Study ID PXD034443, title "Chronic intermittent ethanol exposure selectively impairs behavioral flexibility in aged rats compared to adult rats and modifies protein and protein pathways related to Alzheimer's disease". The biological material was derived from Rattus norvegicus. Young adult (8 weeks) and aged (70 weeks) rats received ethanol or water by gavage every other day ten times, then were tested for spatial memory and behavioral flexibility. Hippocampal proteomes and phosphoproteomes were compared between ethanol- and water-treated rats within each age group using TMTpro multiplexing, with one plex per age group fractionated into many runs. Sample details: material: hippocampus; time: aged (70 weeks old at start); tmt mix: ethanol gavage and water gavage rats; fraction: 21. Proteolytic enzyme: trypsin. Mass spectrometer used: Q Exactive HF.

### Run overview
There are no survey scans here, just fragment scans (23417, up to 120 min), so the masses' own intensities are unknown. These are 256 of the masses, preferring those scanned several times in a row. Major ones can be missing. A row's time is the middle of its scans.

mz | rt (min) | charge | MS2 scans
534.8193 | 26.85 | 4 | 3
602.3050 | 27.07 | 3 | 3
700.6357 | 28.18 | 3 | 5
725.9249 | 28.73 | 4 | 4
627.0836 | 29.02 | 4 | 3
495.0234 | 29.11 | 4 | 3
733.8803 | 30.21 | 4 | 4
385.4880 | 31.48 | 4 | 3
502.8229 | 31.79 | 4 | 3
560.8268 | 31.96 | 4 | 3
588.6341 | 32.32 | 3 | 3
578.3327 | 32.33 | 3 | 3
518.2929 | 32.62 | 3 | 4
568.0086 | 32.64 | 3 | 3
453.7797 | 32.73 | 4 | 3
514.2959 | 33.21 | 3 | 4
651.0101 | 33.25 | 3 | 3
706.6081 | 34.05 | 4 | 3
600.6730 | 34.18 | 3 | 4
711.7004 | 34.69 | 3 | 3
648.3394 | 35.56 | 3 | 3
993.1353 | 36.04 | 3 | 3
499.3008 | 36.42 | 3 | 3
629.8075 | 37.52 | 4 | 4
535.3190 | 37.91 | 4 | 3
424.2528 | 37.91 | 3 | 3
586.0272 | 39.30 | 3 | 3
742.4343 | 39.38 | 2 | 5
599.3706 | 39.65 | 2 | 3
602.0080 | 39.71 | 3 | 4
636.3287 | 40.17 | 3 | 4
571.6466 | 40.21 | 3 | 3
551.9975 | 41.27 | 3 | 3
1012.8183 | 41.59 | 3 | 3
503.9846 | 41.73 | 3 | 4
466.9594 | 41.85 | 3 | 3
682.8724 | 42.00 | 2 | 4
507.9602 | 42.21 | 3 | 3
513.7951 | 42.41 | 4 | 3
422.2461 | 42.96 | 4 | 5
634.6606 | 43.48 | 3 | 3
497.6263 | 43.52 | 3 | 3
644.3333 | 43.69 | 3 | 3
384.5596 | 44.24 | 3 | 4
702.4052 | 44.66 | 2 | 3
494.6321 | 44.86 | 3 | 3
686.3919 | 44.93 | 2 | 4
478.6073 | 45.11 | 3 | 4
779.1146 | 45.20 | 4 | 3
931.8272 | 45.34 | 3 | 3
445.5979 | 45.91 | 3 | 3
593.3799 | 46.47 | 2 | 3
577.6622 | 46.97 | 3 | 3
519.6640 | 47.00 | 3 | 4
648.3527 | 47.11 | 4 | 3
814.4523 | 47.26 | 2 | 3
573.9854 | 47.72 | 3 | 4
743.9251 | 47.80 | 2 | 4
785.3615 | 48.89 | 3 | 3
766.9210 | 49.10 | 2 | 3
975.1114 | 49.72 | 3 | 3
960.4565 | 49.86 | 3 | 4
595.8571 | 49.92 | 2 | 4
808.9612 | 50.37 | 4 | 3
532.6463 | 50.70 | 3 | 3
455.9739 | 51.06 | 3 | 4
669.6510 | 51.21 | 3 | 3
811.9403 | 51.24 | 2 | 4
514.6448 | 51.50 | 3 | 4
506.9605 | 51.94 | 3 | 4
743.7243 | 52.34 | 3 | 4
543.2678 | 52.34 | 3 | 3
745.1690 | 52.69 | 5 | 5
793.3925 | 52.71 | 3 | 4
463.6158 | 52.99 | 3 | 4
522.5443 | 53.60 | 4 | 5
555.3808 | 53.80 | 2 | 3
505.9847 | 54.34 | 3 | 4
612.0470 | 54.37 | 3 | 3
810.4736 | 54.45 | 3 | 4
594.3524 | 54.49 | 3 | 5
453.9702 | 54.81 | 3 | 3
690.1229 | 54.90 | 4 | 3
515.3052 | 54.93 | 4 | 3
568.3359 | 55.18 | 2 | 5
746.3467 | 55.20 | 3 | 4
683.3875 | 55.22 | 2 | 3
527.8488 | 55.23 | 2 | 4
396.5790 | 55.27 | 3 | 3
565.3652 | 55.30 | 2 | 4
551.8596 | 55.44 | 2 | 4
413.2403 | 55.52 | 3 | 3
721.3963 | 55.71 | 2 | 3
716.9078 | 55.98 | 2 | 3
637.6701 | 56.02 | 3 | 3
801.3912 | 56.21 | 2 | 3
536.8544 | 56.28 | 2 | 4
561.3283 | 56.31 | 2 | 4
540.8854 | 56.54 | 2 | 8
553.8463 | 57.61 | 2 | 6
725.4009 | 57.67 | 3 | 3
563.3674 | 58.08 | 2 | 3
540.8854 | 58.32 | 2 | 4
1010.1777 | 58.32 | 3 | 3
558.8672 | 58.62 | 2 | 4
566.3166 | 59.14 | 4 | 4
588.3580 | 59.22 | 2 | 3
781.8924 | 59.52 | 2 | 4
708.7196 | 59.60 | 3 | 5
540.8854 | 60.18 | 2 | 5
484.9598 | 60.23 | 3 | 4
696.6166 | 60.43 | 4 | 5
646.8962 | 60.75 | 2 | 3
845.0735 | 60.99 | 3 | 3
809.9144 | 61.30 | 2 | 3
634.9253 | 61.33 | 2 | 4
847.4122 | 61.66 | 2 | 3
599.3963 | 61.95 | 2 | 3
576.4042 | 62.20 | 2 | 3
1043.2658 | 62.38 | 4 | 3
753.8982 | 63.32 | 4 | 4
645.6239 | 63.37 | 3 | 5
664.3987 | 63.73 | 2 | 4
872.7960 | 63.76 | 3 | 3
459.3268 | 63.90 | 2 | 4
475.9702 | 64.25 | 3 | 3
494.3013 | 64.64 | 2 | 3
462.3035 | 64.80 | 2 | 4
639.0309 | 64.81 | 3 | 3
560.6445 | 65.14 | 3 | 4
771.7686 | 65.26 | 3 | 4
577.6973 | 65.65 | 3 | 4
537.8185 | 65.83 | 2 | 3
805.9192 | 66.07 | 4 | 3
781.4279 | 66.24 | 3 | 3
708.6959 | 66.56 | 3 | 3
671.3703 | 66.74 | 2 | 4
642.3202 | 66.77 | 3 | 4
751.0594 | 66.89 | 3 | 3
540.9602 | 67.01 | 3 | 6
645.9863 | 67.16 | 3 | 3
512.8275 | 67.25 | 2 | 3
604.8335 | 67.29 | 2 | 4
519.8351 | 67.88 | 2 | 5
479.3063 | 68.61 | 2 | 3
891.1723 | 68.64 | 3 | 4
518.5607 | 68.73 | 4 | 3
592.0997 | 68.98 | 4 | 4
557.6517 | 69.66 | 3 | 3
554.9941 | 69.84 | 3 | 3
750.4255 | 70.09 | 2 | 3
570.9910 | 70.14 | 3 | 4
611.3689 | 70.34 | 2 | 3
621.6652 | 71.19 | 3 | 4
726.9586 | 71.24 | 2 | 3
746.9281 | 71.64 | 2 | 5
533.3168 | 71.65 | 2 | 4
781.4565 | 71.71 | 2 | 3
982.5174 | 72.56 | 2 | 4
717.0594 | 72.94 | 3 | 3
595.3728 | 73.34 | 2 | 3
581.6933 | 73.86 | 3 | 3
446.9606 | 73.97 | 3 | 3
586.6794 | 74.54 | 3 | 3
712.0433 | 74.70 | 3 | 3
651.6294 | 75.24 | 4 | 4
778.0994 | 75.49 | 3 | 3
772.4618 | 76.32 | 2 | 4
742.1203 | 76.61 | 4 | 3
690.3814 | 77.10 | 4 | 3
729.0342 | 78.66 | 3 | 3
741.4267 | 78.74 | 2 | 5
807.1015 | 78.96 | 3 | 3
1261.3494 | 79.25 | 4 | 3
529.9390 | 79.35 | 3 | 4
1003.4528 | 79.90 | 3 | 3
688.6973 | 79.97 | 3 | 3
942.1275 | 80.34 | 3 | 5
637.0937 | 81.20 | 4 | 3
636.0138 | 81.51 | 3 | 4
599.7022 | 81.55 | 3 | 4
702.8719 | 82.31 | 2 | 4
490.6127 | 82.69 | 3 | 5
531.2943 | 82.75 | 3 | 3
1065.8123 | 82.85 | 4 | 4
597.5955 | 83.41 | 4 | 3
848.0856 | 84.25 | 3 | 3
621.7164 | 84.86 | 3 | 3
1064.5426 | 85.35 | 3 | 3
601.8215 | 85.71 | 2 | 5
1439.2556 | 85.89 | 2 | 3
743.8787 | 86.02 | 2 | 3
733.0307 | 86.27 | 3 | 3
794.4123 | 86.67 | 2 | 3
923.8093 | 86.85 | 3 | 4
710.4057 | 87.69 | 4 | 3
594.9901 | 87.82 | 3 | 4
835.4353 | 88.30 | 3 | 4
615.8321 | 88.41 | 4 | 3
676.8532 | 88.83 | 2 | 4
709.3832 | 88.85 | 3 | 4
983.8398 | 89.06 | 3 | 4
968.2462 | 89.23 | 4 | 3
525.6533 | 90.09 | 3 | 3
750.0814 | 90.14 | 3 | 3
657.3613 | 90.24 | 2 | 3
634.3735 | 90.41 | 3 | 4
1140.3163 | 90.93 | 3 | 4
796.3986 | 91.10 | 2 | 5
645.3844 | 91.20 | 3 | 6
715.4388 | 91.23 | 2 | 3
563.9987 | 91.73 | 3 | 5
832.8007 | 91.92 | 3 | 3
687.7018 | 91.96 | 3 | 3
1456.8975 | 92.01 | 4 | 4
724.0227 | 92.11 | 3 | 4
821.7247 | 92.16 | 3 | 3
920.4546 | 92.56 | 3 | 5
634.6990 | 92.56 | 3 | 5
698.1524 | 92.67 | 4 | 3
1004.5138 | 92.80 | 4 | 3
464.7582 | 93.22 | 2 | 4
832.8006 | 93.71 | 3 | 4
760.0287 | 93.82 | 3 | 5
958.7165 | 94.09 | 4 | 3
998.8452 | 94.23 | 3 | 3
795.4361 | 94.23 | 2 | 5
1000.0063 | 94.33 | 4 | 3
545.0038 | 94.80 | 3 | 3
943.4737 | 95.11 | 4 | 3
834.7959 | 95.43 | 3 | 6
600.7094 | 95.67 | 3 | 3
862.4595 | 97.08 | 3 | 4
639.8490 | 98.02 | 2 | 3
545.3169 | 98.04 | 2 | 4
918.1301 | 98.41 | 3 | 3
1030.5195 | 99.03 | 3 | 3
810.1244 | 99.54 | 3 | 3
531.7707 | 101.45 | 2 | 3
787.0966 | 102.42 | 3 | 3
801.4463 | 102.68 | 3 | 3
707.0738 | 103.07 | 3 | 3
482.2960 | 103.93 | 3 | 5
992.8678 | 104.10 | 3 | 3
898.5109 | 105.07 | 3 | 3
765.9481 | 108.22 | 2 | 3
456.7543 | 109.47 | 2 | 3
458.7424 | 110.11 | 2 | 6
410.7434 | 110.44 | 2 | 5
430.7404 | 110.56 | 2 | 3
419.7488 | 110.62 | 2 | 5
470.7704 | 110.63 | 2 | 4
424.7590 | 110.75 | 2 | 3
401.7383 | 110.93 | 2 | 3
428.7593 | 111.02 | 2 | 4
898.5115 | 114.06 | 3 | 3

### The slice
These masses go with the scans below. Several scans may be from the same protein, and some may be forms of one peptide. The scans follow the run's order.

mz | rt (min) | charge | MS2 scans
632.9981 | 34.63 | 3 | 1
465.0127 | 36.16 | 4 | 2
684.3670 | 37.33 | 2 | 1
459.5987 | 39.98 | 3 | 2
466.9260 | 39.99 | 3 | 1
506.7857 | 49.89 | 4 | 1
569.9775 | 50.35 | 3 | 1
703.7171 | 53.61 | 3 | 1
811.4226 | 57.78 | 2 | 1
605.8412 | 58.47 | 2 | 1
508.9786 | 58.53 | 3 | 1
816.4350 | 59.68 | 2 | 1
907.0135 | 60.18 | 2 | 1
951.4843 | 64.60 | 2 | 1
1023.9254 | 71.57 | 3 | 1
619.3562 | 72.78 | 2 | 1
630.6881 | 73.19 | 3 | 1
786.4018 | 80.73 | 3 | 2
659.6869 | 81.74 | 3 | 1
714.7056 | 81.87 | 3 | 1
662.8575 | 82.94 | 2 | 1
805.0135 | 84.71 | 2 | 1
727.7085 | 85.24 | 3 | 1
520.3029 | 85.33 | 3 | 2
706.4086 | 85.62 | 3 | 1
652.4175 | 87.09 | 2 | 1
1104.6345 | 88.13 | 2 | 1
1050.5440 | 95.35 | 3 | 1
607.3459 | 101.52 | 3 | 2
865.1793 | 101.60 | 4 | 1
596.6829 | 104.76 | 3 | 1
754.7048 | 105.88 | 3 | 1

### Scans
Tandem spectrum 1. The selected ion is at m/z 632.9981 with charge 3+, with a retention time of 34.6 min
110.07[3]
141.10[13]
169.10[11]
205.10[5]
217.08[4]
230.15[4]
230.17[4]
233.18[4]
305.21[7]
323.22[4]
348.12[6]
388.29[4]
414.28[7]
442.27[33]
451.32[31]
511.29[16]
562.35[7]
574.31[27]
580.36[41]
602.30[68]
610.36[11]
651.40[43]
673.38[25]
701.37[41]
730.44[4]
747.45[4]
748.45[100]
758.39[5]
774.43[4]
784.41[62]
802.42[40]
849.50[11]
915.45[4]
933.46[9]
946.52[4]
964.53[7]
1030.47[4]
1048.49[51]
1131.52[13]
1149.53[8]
Peak annotations:
ion	m/z
y4	748.45
b2	602.30
b4-H2O	784.41
b6	1048.49
y3	651.40
b3	701.37
y2	580.36
b4	802.42
b1	442.27
y1	451.32
a2	574.31
a3	673.38
b7-H2O	1131.52
int PA-CO	141.10
int PA	169.10
y5	849.50
b5	933.46
b7	1149.53
y6	964.53
a1	414.28
y2-H2O	562.35
cleaved tag	305.21
int TMD	348.12
y6-H2O	946.52
y4-H2O	730.44
b5-H2O	915.45
b6-H2O	1030.47
int DT	217.08
a4	774.43
immonium H	110.07
Proposed peptides:
* [TMTpro]-HC[Carbamidomethyl]VTMDTPAEK[TMTpro] (99%)

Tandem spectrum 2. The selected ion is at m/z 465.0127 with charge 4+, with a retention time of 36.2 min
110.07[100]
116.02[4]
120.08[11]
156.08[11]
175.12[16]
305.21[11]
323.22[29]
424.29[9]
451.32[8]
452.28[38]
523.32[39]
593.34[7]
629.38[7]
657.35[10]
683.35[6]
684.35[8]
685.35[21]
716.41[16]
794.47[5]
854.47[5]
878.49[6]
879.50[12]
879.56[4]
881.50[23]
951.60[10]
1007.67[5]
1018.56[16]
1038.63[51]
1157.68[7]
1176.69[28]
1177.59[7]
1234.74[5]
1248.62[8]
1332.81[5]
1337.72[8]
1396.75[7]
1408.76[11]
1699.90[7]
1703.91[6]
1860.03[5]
Peak annotations: -
Proposed peptides: none found

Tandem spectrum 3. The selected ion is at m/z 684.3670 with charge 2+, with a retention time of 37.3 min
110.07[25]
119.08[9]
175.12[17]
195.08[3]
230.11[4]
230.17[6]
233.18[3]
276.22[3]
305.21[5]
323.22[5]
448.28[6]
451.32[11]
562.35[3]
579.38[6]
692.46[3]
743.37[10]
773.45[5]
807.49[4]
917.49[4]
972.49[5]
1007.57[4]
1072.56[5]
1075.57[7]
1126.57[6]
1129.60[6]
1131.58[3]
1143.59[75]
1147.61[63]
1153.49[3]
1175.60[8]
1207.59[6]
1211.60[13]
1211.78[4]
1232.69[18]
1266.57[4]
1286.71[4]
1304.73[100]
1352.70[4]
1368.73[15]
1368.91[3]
Peak annotations:
ion	m/z
y1	175.12
b8-H2O	1175.60
b5-CH4SO	773.45
cleaved tag	305.21
Proposed peptides:
* [TMTpro]-M[Oxidation]NLSAIQDR (60%)
* [TMTpro]-M[Oxidation]SNLSGPVSR (5%)
Another sequence also explains some of the peaks.

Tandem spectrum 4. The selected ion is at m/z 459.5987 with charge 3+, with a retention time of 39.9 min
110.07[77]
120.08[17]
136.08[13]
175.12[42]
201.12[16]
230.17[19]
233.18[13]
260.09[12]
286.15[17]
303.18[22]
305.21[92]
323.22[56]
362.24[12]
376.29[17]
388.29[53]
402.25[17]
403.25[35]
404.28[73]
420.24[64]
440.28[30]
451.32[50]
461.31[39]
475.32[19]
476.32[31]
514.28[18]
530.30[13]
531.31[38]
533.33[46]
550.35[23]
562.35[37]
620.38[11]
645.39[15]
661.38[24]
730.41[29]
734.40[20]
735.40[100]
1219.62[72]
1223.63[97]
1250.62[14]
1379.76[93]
Peak annotations:
ion	m/z
cleaved tag	305.21
b1	404.28
y1	175.12
b3	562.35
y2	303.18
b5	734.40
b2	475.32
y3	402.25
a1	376.29
y2-NH3	286.15
y4	530.30
Proposed peptides:
* [TMTpro]-VASGDLQVQR (99%)

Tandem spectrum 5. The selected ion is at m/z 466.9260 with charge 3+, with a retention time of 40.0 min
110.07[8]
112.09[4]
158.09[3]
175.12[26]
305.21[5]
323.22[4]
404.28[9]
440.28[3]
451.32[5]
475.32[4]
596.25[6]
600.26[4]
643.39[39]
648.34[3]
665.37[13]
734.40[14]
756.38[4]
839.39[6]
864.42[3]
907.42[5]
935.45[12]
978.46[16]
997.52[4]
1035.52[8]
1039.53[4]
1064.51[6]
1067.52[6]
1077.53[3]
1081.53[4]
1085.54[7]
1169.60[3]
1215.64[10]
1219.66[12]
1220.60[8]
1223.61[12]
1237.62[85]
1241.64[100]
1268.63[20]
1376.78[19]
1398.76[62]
Relative to scan 4, the neutral mass is about 21.98 Da heavier. Recurring here: scan 4's b1, b2 and y1. Shifted by that mass: that scan's b5 to 756.38.
Peak annotations:
ion	m/z
parent	1398.76
y5	643.39
y1	175.12
y9-NH3	978.46
b1	404.28
y8-NH3	907.42
cleaved tag	305.21
b5	756.38
b2	475.32
immonium R-NH3	112.09
b7	997.52
y1-NH3	158.09
Proposed peptides:
* [TMTpro]-VASGDLQVQR and a sodium ion in place of a proton (+21.982 Da), position not fixed by the fragments (90%)

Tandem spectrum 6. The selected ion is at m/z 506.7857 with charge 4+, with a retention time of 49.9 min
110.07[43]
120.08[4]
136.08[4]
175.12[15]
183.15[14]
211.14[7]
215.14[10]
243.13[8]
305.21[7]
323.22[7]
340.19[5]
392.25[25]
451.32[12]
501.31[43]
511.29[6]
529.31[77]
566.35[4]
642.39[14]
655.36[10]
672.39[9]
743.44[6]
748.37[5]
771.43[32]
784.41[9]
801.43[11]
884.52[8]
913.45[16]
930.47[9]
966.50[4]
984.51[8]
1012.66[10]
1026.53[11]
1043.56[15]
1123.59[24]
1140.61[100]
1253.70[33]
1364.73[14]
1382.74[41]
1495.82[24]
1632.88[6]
Peak annotations:
ion	m/z
y9	1140.61
b2	529.31
a2	501.31
immonium H	110.07
y11	1382.74
y10	1253.70
b4	771.43
b1	392.25
y12	1495.82
y9-NH3	1123.59
y7-NH3	913.45
y8	1043.56
y1	175.12
y11-H2O	1364.73
int LP-CO	183.15
b3	642.39
y6	801.43
y8-NH3	1026.53
y5-NH3	655.36
int LE-CO	215.14
y7	930.47
y5	672.39
y6-NH3	784.41
b5	884.52
int LE	243.13
int LP	211.14
cleaved tag	305.21
b2-H2O	511.29
a4	743.44
y13	1632.88
int ELP	340.19
Proposed peptides:
* [TMTpro]-SHLELPLEENLNRR (99%)

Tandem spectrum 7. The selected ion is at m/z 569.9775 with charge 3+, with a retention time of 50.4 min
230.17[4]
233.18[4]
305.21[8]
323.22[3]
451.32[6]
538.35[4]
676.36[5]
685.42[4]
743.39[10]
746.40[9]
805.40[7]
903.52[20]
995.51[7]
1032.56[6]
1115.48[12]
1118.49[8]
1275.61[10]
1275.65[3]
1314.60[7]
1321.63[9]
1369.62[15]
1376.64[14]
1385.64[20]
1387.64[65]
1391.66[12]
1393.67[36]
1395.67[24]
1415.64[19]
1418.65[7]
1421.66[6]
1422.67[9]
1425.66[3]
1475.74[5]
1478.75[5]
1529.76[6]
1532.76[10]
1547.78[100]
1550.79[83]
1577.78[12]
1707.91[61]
Peak annotations: -
Proposed peptides: not identified

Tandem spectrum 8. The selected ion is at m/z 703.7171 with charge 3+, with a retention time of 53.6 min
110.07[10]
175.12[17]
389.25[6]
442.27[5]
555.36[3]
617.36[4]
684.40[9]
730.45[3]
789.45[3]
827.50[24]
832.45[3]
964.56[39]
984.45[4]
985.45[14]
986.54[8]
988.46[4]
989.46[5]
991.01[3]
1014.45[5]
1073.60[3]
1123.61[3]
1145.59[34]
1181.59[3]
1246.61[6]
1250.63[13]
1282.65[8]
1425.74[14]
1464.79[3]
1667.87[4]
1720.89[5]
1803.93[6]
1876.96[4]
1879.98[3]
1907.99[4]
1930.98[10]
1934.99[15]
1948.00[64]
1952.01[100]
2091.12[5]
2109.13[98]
Peak annotations:
ion	m/z
parent	2109.13
y8	964.56
b7	1145.59
y7	827.50
y1	175.12
y12	1425.74
immonium H	110.07
b3	684.40
b8	1282.65
b13-H2O	1803.93
y3	389.25
b12	1720.89
b1	442.27
y14	1667.87
y5	617.36
y6	730.45
y10-NH3	1181.59
b2	555.36
Proposed peptides:
* [TMTpro]-HLEINPDHPIVETLR with a sodium ion in place of a proton (+21.982 Da) (unlocalised) (90%)

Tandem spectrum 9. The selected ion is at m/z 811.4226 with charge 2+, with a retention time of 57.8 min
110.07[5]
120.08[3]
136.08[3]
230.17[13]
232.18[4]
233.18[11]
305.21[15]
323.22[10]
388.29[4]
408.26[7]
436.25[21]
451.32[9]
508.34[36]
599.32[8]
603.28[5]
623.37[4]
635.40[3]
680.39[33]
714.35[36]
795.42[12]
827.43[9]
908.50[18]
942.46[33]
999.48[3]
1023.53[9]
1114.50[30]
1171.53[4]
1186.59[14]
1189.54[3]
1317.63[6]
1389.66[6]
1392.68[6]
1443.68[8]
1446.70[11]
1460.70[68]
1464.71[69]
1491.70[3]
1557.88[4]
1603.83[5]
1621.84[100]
Peak annotations:
ion	m/z
parent	1621.84
y2	508.34
b3	714.35
b5	942.46
y4	680.39
b7	1114.50
b1	436.25
y6	908.50
cleaved tag	305.21
y8	1186.59
y5	795.42
b4	827.43
y1	451.32
y7	1023.53
b2	599.32
a1	408.26
b8	1171.53
y3	623.37
b6	999.48
immonium Y	136.08
Proposed peptides:
* [TMTpro]-MYDLDGDGK[TMTpro] (99%)

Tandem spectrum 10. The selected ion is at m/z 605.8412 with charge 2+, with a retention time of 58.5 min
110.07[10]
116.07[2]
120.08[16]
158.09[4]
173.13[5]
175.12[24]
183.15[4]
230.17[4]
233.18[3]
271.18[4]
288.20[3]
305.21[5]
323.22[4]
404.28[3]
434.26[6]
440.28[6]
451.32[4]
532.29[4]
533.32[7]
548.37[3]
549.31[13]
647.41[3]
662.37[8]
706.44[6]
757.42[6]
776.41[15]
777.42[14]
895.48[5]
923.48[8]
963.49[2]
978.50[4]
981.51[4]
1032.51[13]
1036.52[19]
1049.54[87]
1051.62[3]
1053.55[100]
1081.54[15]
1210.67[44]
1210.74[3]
Peak annotations:
ion	m/z
parent	1210.67
y1	175.12
immonium F	120.08
b4	776.41
y6	777.42
y4	549.31
b3	662.37
b5	923.48
b2	533.32
b1	434.26
cleaved tag	305.21
a5	895.48
y2-NH3	271.18
y4-NH3	532.29
y1-NH3	158.09
y2	288.20
Proposed peptides:
* [TMTpro]-EVENFLR (99%)

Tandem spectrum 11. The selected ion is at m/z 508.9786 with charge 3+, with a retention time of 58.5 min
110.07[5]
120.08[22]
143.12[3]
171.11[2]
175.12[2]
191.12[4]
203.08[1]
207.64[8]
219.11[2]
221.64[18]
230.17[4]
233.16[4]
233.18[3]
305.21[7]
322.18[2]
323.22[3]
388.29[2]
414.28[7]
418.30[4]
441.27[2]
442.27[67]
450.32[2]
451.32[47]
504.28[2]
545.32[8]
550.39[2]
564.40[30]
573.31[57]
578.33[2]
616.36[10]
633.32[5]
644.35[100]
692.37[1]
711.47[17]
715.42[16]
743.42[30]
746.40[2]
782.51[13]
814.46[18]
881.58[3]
Peak annotations:
ion	m/z
b3	644.35
b1	442.27
b2	573.31
y1	451.32
y2	564.40
b4	743.42
immonium F	120.08
b5	814.46
b1++	221.64
y3	711.47
a4	715.42
y4	782.51
a3	616.36
a2	545.32
cleaved tag	305.21
a1	414.28
immonium H	110.07
int AF-CO	191.12
int AV-CO	143.12
y5	881.58
int AF	219.11
int AV	171.11
int MA	203.08
Proposed peptides:
* [TMTpro]-HMAVAFLK[TMTpro] (99%)

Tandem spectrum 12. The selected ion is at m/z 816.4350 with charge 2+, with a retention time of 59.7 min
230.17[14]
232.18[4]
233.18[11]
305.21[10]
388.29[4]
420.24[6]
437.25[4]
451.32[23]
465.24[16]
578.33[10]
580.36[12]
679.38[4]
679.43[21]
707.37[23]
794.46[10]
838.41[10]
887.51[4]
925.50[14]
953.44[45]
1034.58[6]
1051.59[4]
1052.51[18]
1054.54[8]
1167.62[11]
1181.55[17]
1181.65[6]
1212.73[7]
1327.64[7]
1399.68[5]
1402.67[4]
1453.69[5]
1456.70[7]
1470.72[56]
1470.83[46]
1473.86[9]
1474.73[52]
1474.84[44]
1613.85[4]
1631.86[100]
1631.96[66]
Peak annotations:
ion	m/z
parent	1631.86
b5	953.44
y1	451.32
b3	707.37
y3	679.43
b6	1052.51
b7	1181.55
b1	465.24
y5	925.50
y2	580.36
y7	1167.62
cleaved tag	305.21
y4	794.46
b2	578.33
b4	838.41
y6	1054.54
a3	679.38
a1	437.25
Proposed peptides:
* [TMTpro]-C[Carbamidomethyl]LEMDVEK[TMTpro] (99%)

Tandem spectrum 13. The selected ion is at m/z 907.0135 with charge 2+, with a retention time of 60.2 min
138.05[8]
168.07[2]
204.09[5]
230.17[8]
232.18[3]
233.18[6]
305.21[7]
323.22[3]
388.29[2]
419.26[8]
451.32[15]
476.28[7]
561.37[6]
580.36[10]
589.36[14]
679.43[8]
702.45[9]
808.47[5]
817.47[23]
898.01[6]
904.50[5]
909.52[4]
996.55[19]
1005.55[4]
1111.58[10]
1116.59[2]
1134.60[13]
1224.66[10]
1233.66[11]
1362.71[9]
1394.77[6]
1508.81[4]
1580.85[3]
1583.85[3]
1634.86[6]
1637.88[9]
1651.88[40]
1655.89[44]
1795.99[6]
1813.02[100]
Peak annotations:
ion	m/z
parent	1813.02
b5	817.47
y6	996.55
y1	451.32
b3	589.36
b8	1134.60
b9	1233.66
y8	1224.66
y7	1111.58
y2	580.36
b4	702.45
b10	1362.71
y3	679.43
b1	419.26
b2	476.28
cleaved tag	305.21
parent-H2O++	898.01
a3	561.37
y10	1394.77
y4	808.47
b6	904.50
b7	1005.55
y5	909.52
b8-H2O	1116.59
Proposed peptides:
* [TMTpro]-NGILDSTEVEK[TMTpro] (99%)

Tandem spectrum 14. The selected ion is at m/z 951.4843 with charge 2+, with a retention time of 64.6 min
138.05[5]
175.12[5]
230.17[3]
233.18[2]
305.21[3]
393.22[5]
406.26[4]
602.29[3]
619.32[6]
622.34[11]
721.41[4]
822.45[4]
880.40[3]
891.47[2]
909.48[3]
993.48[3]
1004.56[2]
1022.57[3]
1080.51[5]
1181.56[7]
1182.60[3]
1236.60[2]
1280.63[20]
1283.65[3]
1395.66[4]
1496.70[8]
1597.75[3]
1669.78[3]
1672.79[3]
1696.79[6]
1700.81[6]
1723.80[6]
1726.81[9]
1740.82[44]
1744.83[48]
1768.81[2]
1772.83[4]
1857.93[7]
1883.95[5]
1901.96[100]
Peak annotations:
ion	m/z
parent	1901.96
y11	1280.63
b3	622.34
y13	1496.70
y10	1181.56
y5	619.32
y1	175.12
y3	393.22
y9	1080.51
y12	1395.66
b1	406.26
b4	721.41
b5	822.45
y7	880.40
y5-NH3	602.29
b6	909.48
b8	1182.60
b7	1022.57
b9	1283.65
y8	993.48
cleaved tag	305.21
b6-H2O	891.47
b7-H2O	1004.56
Proposed peptides:
* [TMTpro]-TTDVTSLC[Carbamidomethyl]TPEAFR (99%)

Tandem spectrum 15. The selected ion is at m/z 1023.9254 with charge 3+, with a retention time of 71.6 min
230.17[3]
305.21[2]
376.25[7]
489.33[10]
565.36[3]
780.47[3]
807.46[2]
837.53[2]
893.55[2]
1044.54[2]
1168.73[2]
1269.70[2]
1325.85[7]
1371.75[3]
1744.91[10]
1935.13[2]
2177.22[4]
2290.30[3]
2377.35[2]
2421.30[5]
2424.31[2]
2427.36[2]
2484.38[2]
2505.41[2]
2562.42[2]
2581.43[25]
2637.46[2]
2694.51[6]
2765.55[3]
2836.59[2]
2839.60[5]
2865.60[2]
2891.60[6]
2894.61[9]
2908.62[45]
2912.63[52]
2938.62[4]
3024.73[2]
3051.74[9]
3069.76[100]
Peak annotations:
ion	m/z
parent	3069.76
y18	2581.43
y13	1744.91
b2	489.33
b1	376.25
b7	1325.85
y19	2694.51
y14	2177.22
y15	2290.30
b5	780.47
y3	565.36
int PGHLK[TMTpro]	837.53
cleaved tag	305.21
b12	1935.13
b17	2505.41
b6	893.55
b16	2377.35
b18	2562.42
y16	2427.36
y5	807.46
y17	2484.38
Proposed peptides:
* [TMTpro]-ALPGHLK[TMTpro]PFETLLSQNQGGK[TMTpro] plus a sodium ion in place of a proton (+21.982 Da), site not determined (90%)

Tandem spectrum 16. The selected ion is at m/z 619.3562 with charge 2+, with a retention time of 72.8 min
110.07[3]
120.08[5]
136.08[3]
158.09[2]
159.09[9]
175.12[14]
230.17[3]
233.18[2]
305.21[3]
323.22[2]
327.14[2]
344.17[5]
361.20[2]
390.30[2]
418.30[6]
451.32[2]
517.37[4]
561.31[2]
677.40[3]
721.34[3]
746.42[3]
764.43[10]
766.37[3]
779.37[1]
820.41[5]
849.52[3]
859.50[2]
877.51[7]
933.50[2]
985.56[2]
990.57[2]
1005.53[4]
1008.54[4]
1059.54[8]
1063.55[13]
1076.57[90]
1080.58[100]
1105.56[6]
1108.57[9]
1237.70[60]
Peak annotations:
ion	m/z
parent	1237.70
y1	175.12
b4	764.43
immonium W	159.09
b5	877.51
b1	418.30
y2-NH3	344.17
y6	820.41
b2	517.37
b3	677.40
b4-H2O	746.42
cleaved tag	305.21
a5	849.52
y5	721.34
y1-NH3	158.09
y2	361.20
b5-H2O	859.50
y4	561.31
a1	390.30
Proposed peptides:
* [TMTpro]-LVC[Carbamidomethyl]SLWR (99%)

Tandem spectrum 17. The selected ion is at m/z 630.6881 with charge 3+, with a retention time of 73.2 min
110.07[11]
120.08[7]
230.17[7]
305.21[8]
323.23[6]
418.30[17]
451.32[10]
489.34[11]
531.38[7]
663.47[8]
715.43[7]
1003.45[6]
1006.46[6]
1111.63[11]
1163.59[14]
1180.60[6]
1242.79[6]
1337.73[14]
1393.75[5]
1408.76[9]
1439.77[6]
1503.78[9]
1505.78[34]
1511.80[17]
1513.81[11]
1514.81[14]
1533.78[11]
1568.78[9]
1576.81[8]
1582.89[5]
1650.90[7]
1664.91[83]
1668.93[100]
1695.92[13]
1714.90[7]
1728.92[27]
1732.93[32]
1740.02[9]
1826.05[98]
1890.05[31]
Peak annotations:
ion	m/z
parent	1890.05
b1	418.30
b8-CH4SO	1163.59
y9-CH4SO	1337.73
y7-CH4SO	1111.63
b2	489.34
y1	451.32
y10-CH4SO	1408.76
cleaved tag	305.21
y3	663.47
b4	715.43
Proposed peptides:
* [TMTpro]-LAPEVM[Oxidation]EDLVK[TMTpro] with a sodium ion in place of a proton (+21.982 Da); the site is not settled (40%)

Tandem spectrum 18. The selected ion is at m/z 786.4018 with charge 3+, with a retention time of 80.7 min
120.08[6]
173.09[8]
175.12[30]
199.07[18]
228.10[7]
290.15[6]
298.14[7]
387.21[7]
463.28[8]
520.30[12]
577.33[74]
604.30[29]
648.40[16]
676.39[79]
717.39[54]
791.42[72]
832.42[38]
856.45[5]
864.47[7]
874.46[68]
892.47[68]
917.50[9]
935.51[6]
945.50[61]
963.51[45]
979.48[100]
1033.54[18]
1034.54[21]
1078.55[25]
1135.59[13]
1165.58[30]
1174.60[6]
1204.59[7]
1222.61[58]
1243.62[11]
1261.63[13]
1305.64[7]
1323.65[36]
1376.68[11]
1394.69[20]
Peak annotations:
ion	m/z
y8	979.48
b5	676.39
b4	577.33
b6	791.42
b7-H2O	874.46
b7	892.47
b8-H2O	945.50
y11	1222.61
y6	717.39
b8	963.51
y7	832.42
y12	1323.65
y10	1165.58
y1	175.12
y5	604.30
y9	1078.55
b9	1034.54
y13	1394.69
a5	648.40
b10	1135.59
b12-H2O	1261.63
b3	520.30
y13-H2O	1376.68
int TA	173.09
b2	463.28
a7	864.47
y11-H2O	1204.59
y12-H2O	1305.64
b11-H2O	1174.60
y2	290.15
immonium F	120.08
a8	935.51
Proposed peptides:
* [TMTpro]-GTGGVDTAATGSVFDISNLDR (99%)

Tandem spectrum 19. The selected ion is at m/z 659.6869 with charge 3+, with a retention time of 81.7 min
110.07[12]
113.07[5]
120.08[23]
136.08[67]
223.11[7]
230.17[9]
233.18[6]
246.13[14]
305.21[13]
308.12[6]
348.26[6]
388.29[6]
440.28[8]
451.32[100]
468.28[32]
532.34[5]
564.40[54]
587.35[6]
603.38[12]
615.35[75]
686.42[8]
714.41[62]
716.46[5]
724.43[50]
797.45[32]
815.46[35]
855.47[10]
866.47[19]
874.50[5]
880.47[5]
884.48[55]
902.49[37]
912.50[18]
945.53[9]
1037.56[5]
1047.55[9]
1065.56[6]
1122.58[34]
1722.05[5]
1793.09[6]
Peak annotations:
ion	m/z
y1	451.32
b2	615.35
immonium Y	136.08
b3	714.41
b5-H2O	884.48
y2	564.40
y3	724.43
b5	902.49
b4	815.46
b7	1122.58
b4-H2O	797.45
b1	468.28
immonium F	120.08
y5	912.50
cleaved tag	305.21
y4	855.47
b6-H2O	1047.55
a1	440.28
a3	686.42
a2	587.35
b6	1065.56
int SYG	308.12
a5	874.50
a6	1037.56
Proposed peptides:
* [TMTpro]-YFVTSYGMC[Carbamidomethyl]LK[TMTpro] (99%)

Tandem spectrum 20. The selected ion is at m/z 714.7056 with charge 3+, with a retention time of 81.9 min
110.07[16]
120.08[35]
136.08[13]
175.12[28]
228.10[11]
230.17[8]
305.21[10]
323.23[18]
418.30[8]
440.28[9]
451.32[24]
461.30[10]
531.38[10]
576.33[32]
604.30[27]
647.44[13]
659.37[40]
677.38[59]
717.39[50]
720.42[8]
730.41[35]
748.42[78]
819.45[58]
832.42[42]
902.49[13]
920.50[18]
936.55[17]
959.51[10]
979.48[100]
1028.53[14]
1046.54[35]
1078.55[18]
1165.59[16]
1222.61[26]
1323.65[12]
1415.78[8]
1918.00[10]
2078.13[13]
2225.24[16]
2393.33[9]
Against scan 18, this peptide measures about 215.09 Da lighter. Recurring here: scan 18's y5, y6, y7, y8, y9, y10, y11 and y12. Moved by the same mass: that scan's b5 to 461.30 (b2 here), b6 to 576.33 (b3 here), b7 to 677.38 (b4 here), b8 to 748.42 (b5 here), b9 to 819.45 (b6 here).
Peak annotations:
ion	m/z
y8	979.48
b5	748.42
b4	677.38
b6	819.45
y6	717.39
y7	832.42
b4-H2O	659.37
immonium F	120.08
b9-H2O	1046.54
b5-H2O	730.41
b3	576.33
y1	175.12
y5	604.30
y11	1222.61
b7	920.50
y9	1078.55
y10	1165.59
b7-H2O	902.49
y12	1323.65
b8-H2O	959.51
cleaved tag	305.21
b2	461.30
a5	720.42
Proposed peptides:
* [TMTpro]-GVDTAATGSVFDISNLDR (99%)

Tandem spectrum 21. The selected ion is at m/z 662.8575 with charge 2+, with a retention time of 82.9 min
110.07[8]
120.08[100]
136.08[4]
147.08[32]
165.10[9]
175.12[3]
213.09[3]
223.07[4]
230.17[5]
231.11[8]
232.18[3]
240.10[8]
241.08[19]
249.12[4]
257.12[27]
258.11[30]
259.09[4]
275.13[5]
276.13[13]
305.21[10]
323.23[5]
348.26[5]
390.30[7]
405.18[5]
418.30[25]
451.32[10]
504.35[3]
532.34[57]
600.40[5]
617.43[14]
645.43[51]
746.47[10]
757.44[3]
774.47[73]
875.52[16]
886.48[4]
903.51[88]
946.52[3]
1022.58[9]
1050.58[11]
Peak annotations:
ion	m/z
immonium F	120.08
b5	903.51
b4	774.47
b2	532.34
b3	645.43
y1	147.08
y2-NH3	258.11
y2-H2O	257.12
b1	418.30
int EE-H2O	241.08
a5	875.52
a3	617.43
int FQ	276.13
b6	1050.58
a4	746.47
cleaved tag	305.21
a6	1022.58
a1	390.30
y3-NH3	405.18
y2	275.13
int EE	259.09
b5-NH3	886.48
a2	504.35
b4-NH3	757.44
Proposed peptides:
* [TMTpro]-LNLEEFQQ (99%)

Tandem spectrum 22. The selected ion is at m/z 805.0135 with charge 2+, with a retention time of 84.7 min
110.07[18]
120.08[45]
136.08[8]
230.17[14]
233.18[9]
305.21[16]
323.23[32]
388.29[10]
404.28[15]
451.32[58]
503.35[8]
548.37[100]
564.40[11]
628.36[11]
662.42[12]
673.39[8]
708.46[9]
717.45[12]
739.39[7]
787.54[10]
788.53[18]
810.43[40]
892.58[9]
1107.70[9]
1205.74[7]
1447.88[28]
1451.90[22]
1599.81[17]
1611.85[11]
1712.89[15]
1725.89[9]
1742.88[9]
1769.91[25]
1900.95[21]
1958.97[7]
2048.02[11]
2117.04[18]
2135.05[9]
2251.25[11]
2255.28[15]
Peak annotations:
ion	m/z
y1	451.32
cleaved tag	305.21
b1	404.28
b4	717.45
y2	564.40
y4	708.46
y6	892.58
b2	503.35
y9	1205.74
Proposed peptides:
* [TMTpro]-VVVDALSGLK[TMTpro] (99%)

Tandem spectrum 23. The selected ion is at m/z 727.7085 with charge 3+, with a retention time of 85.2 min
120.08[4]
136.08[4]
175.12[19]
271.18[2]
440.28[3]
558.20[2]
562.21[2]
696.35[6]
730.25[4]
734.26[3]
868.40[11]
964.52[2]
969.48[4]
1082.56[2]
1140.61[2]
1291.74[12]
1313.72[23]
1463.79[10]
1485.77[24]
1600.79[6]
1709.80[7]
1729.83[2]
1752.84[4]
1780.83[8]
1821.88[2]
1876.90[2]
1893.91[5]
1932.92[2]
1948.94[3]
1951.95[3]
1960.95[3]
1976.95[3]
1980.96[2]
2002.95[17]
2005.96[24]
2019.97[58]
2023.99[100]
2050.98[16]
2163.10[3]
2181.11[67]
Peak annotations:
ion	m/z
parent	2181.11
y13	1485.77
y1	175.12
y11	1291.74
b13	1780.83
b12	1709.80
y14	1600.79
b3	696.35
b14	1893.91
a13	1752.84
immonium F	120.08
immonium Y	136.08
y8	964.52
b14-NH3	1876.90
y15	1729.83
y2-NH3	271.18
Proposed peptides:
* [TMTpro]-FEDGDLTLYQSNAILR with a sodium ion in place of a proton (+21.982 Da) (unlocalised) (90%)

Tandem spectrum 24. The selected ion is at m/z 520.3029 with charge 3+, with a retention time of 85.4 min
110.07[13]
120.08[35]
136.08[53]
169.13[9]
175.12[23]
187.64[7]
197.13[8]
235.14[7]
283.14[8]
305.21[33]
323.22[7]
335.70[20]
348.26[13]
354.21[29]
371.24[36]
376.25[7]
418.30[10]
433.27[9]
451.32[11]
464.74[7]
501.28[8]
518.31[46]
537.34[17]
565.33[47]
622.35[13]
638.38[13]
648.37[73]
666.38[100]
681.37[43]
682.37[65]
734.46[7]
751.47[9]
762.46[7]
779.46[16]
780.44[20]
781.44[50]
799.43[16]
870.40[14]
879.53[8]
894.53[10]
Peak annotations:
ion	m/z
b3	666.38
b3-H2O	648.37
immonium Y	136.08
b2	565.33
y4	518.31
y5	681.37
y3	371.24
immonium F	120.08
cleaved tag	305.21
y3-NH3	354.21
y1	175.12
y6	780.44
a2	537.34
b4	779.46
a3	638.38
a4	751.47
int PV-CO	169.13
y4-NH3	501.28
int PV	197.13
Proposed peptides:
* [TMTpro]-PYTIVYFPVR (99%)

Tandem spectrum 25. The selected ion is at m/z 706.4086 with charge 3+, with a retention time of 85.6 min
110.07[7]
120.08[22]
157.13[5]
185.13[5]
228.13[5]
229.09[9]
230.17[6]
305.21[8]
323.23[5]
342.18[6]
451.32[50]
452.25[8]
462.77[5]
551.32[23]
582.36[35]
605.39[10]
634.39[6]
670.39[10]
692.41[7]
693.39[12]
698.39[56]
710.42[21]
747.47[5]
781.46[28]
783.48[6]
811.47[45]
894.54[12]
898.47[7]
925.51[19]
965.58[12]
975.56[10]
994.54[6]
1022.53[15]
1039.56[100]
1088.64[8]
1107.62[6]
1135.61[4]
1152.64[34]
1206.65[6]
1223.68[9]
Peak annotations:
ion	m/z
b6	1039.56
b3	698.39
y1	451.32
b4	811.47
y2	582.36
b7	1152.64
y4	781.46
b2	551.32
immonium F	120.08
y3	710.42
b5	925.51
b6-NH3	1022.53
y3-NH3	693.39
y5	894.54
y6	965.58
b6-CH4SO	975.56
a3	670.39
int NN	229.09
b8	1223.68
b1	452.25
b7-CH4SO	1088.64
cleaved tag	305.21
y3-H2O	692.41
a4	783.48
int INN	342.18
b3-CH4SO	634.39
b8-NH3	1206.65
int IN	228.13
b4-CH4SO	747.47
int IA	185.13
int IA-CO	157.13
b7-NH3	1135.61
Proposed peptides:
* [TMTpro]-M[Oxidation]VFINNIALAQMK[TMTpro] (99%)

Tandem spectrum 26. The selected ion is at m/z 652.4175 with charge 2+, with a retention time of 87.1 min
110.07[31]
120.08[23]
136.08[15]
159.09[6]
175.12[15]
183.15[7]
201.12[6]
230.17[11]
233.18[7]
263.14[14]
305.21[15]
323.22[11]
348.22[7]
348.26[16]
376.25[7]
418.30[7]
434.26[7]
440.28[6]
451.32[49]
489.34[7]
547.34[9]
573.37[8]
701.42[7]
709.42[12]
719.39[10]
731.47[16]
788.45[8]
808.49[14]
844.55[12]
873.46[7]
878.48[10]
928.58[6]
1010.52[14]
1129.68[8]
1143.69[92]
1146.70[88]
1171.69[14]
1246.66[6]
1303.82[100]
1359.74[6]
Peak annotations:
ion	m/z
parent	1303.82
a1	348.26
b4	731.47
cleaved tag	305.21
y1	175.12
b5	844.55
y5	573.37
b2	489.34
b1	376.25
y8	928.58
Proposed peptides:
* [TMTpro]-ALIEILATR (90%)

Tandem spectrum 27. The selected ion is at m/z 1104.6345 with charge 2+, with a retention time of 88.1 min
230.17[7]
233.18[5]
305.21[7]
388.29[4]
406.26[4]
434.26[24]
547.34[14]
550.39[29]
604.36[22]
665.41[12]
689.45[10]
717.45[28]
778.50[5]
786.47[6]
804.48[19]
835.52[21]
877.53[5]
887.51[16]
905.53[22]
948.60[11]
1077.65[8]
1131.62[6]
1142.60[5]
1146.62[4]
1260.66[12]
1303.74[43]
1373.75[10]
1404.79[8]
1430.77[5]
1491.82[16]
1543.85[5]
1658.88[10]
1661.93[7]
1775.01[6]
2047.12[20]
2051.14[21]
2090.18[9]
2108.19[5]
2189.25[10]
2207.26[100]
Peak annotations: -
Proposed peptides: no confident match

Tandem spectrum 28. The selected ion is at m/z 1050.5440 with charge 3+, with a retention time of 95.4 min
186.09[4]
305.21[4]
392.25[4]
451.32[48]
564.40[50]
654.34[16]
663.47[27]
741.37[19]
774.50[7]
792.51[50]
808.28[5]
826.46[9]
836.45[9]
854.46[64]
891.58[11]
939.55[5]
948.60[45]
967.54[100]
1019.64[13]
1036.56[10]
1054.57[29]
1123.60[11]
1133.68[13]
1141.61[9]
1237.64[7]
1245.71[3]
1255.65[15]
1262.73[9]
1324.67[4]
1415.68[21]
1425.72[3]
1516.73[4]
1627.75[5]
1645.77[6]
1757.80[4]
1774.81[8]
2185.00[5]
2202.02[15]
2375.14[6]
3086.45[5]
Peak annotations:
ion	m/z
b6	967.54
b5	854.46
y2	564.40
y4	792.51
y1	451.32
y6	948.60
b7	1054.57
y3	663.47
b10	1415.68
b4	741.37
b3	654.34
b9	1255.65
b17	2202.02
y7	1019.64
y8	1133.68
y5	891.58
b8-H2O	1123.60
b7-H2O	1036.56
a5	826.46
y9	1262.73
b5-H2O	836.45
b8	1141.61
b13	1774.81
y4-H2O	774.50
b9-H2O	1237.64
b12	1645.77
b12-H2O	1627.75
b17-NH3	2185.00
a6	939.55
b11	1516.73
b1	392.25
cleaved tag	305.21
b13-NH3	1757.80
int NA	186.09
y9-NH3	1245.71
Proposed peptides:
* [TMTpro]-SFDSLISSNC[Carbamidomethyl]TEELENAGVEVLK[TMTpro] (99%)

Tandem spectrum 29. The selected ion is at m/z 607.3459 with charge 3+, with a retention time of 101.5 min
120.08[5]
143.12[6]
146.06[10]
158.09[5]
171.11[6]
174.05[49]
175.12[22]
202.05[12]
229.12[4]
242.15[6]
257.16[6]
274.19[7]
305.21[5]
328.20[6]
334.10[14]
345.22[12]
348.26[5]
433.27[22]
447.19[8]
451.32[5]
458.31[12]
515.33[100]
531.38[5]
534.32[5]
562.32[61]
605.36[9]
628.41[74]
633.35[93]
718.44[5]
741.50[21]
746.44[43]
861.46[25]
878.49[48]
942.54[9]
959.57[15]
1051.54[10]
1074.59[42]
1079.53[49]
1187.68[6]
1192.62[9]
Peak annotations:
ion	m/z
y5	515.33
b3	633.35
y6	628.41
b2	562.32
b6	1079.53
b4	746.44
y9	1074.59
b5	861.46
b1	433.27
y1	175.12
y7	741.50
y8	959.57
int DW[Dioxidation]	334.10
y3	345.22
y4	458.31
a6	1051.54
a3	605.36
y8-NH3	942.54
b7	1192.62
int IDW[Dioxidation]	447.19
y2	274.19
y2-NH3	257.16
int GLA	242.15
y10	1187.68
int LG	171.11
int LG-CO	143.12
y3-NH3	328.20
cleaved tag	305.21
a2	534.32
y1-NH3	158.09
a4	718.44
int ID	229.12
Proposed peptides:
* [TMTpro]-QEAIDW[Dioxidation]LLGLAVR (90%)

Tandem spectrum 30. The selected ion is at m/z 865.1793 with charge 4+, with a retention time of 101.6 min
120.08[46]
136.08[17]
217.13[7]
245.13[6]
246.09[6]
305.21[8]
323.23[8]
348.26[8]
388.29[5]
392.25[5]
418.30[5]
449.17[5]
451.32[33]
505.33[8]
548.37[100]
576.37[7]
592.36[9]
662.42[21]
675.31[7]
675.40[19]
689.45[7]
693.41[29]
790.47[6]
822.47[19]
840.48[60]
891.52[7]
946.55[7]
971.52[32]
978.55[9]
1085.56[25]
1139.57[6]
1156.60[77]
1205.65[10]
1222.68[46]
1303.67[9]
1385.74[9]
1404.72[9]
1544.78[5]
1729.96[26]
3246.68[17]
Peak annotations:
ion	m/z
y2	548.37
b8	1156.60
b5	840.48
immonium F	120.08
y8	1222.68
y1	451.32
b6	971.52
b4	693.41
b7	1085.56
y3	662.42
b4-H2O	675.40
b5-H2O	822.47
immonium Y	136.08
y8-NH3	1205.65
y6	978.55
b10	1404.72
y9	1385.74
b9	1303.67
b3	592.36
cleaved tag	305.21
b2	505.33
int PF-CO	217.13
y5	891.52
int PFSTQN	675.31
int MN	246.09
y4	790.47
b8-NH3	1139.57
int PF	245.13
b12-H2O	1544.78
b1	392.25
Proposed peptides:
* [TMTpro]-SLSTFMNAFTASDYTMYPFSTQNPK[TMTpro] (99%)

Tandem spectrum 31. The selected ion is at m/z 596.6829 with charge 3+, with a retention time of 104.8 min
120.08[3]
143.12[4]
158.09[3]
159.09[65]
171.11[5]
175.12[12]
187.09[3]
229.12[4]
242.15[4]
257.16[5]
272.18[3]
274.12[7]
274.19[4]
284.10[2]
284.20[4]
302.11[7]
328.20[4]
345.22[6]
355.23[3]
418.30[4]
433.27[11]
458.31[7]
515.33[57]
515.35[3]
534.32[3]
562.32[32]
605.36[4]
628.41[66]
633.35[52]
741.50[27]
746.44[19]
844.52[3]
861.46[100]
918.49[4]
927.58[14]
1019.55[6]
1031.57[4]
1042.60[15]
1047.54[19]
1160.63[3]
Compared with scan 29, the neutral mass is about 31.99 Da lighter. Shared peaks include that scan's b5, y1, y2, y3, y4, y5, y6 and y7. Moved by the same mass: that scan's b6 to 1047.54, b7 to 1160.63, y8 to 927.58, y9 to 1042.60.
Peak annotations:
ion	m/z
b5	861.46
y6	628.41
immonium W	159.09
y5	515.33
b3	633.35
b2	562.32
y7	741.50
b6	1047.54
b4	746.44
y9	1042.60
y8	927.58
y1	175.12
b1	433.27
int DW	302.11
y4	458.31
int DW-CO	274.12
a6	1019.55
y3	345.22
int LG	171.11
y2-NH3	257.16
a3	605.36
int GLA	242.15
y3-NH3	328.20
int LLG	284.20
int LG-CO	143.12
int ID	229.12
y2	274.19
int LGLA	355.23
b7	1160.63
a2	534.32
y1-NH3	158.09
Proposed peptides:
* [TMTpro]-QEAIDWLLGLAVR (99%)

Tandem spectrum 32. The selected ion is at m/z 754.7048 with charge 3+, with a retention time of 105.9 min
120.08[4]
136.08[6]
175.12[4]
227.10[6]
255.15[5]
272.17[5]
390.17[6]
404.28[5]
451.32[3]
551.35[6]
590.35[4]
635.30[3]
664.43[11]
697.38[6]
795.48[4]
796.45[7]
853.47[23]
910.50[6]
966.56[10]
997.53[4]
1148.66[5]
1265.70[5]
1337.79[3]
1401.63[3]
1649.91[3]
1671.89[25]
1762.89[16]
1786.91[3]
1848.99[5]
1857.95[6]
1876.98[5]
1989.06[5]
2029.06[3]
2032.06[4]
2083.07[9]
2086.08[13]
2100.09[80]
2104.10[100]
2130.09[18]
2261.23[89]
Peak annotations:
ion	m/z
b3	664.43
b2	551.35
b5	910.50
immonium Y	136.08
b1	404.28
b4	795.48
immonium F	120.08
b6	997.53
y5	635.30
b9	1401.63
Proposed peptides:
* [TMTpro]-VFIMDSC[Carbamidomethyl]DELIPEYLN (90%)

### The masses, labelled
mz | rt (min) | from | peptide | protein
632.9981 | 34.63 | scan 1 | [TMTpro]-HC[Carbamidomethyl]VTMDTPAEK[TMTpro] | Lrpprc
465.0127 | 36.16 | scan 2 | unlabelled | -
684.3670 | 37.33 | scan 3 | [TMTpro]-M[Oxidation]NLSAIQDR (uncertain) | Arl8b, if the peptide is right
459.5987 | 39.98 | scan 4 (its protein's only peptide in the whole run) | [TMTpro]-VASGDLQVQR | Igsf8 (rests on one peptide)
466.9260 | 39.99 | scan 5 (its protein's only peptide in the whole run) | [TMTpro]-VASGDLQVQR + a sodium ion in place of a proton (+21.982 Da) (site open) | Igsf8 (rests on one peptide)
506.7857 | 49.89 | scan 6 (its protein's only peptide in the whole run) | [TMTpro]-SHLELPLEENLNRR | Ccdc124 (rests on one peptide)
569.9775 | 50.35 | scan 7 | unlabelled | -
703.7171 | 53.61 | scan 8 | [TMTpro]-HLEINPDHPIVETLR, carrying a sodium ion in place of a proton (+21.982 Da) at an undetermined site | Hsp90ab1
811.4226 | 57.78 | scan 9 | [TMTpro]-MYDLDGDGK[TMTpro] | Vsnl1
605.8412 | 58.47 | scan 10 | [TMTpro]-EVENFLR | Pitrm1
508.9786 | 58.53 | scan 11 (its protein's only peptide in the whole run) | [TMTpro]-HMAVAFLK[TMTpro] | Gal3st3 (rests on one peptide)
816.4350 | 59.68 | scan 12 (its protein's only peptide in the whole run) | [TMTpro]-C[Carbamidomethyl]LEMDVEK[TMTpro] | Pak2 (or a close relative) (rests on one peptide)
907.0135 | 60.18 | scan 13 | [TMTpro]-NGILDSTEVEK[TMTpro] | Dgka
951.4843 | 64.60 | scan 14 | [TMTpro]-TTDVTSLC[Carbamidomethyl]TPEAFR | Dgka
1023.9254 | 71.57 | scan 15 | [TMTpro]-ALPGHLK[TMTpro]PFETLLSQNQGGK[TMTpro] with a sodium ion in place of a proton (+21.982 Da); the site is not settled | Gstp1
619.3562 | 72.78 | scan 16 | [TMTpro]-LVC[Carbamidomethyl]SLWR | Fbxo6
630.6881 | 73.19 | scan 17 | [TMTpro]-LAPEVM[Oxidation]EDLVK[TMTpro] with a sodium ion in place of a proton (+21.982 Da); the site is not settled (only a guess) | Vsnl1, if the peptide is right
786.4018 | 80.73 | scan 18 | [TMTpro]-GTGGVDTAATGSVFDISNLDR | a variant or close relative of Ckmt1
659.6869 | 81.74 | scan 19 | [TMTpro]-YFVTSYGMC[Carbamidomethyl]LK[TMTpro] | Fbxo6
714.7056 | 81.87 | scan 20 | [TMTpro]-GVDTAATGSVFDISNLDR | a variant or close relative of Ckmt1
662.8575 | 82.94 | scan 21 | [TMTpro]-LNLEEFQQ | Vsnl1 (or a close relative)
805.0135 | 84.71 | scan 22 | [TMTpro]-VVVDALSGLK[TMTpro] | Ckmt1
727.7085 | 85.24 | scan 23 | [TMTpro]-FEDGDLTLYQSNAILR plus a sodium ion in place of a proton (+21.982 Da), site not determined | Gstp1
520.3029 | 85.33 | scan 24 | [TMTpro]-PYTIVYFPVR | Gstp1
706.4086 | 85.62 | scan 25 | [TMTpro]-M[Oxidation]VFINNIALAQMK[TMTpro] | Lrpprc
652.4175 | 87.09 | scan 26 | [TMTpro]-ALIEILATR | Anxa6
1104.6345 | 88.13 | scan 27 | unlabelled | -
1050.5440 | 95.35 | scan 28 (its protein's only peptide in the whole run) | [TMTpro]-SFDSLISSNC[Carbamidomethyl]TEELENAGVEVLK[TMTpro] | Gsr (rests on one peptide)
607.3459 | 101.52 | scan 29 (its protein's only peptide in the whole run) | [TMTpro]-QEAIDW[Dioxidation]LLGLAVR | Rtraf (rests on one peptide)
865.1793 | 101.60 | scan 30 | [TMTpro]-SLSTFMNAFTASDYTMYPFSTQNPK[TMTpro] | Pitrm1
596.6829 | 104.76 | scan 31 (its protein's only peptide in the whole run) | [TMTpro]-QEAIDWLLGLAVR | Rtraf (rests on one peptide)
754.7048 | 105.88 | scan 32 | [TMTpro]-VFIMDSC[Carbamidomethyl]DELIPEYLN | Hsp90ab1

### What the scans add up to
- Scans 1 and 25: 2 peptides of Leucine-rich PPR motif-containing protein, mitochondrial (Lrpprc, Q5SGE0). These scans cover residues 378-388 and 1175-1187 of its 1392 residues.
- Scans 8 and 32: 2 peptides of Heat shock protein HSP 90-beta (Hsp90ab1, P34058). These scans cover residues 360-375 and 625-639 of its 724 residues.
- Scans 9 and 21: 2 peptides of Visinin-like protein 1 (Vsnl1, P62762). These scans cover residues 43-50 and 107-115 of its 191 residues. 1 of the peptides could also come from a close relative. Scan 17 may belong here too.
- Scans 10 and 30: 2 peptides of Presequence protease, mitochondrial (Pitrm1, A0A0G2K6D5). These scans cover residues 129-153 and 794-800 of its 1035 residues.
- Scans 13 and 14: 2 peptides of Diacylglycerol kinase alpha (Dgka, P51556). These scans cover residues 125-135 and 347-360 of its 727 residues.
- Scans 15, 23 and 24: 3 peptides of Glutathione S-transferase P (Gstp1, P04906). These scans cover residues 3-12, 56-71 and 122-141 of its 210 residues.
- Scans 16 and 19: 2 peptides of F-box only protein 6 (Fbxo6, Q923V4). These scans cover residues 30-36 and 123-133 of its 284 residues.
- Scans 18, 20 and 22: 3 peptides of Creatine kinase U-type, mitochondrial (Ckmt1, P25809) or of its close relatives.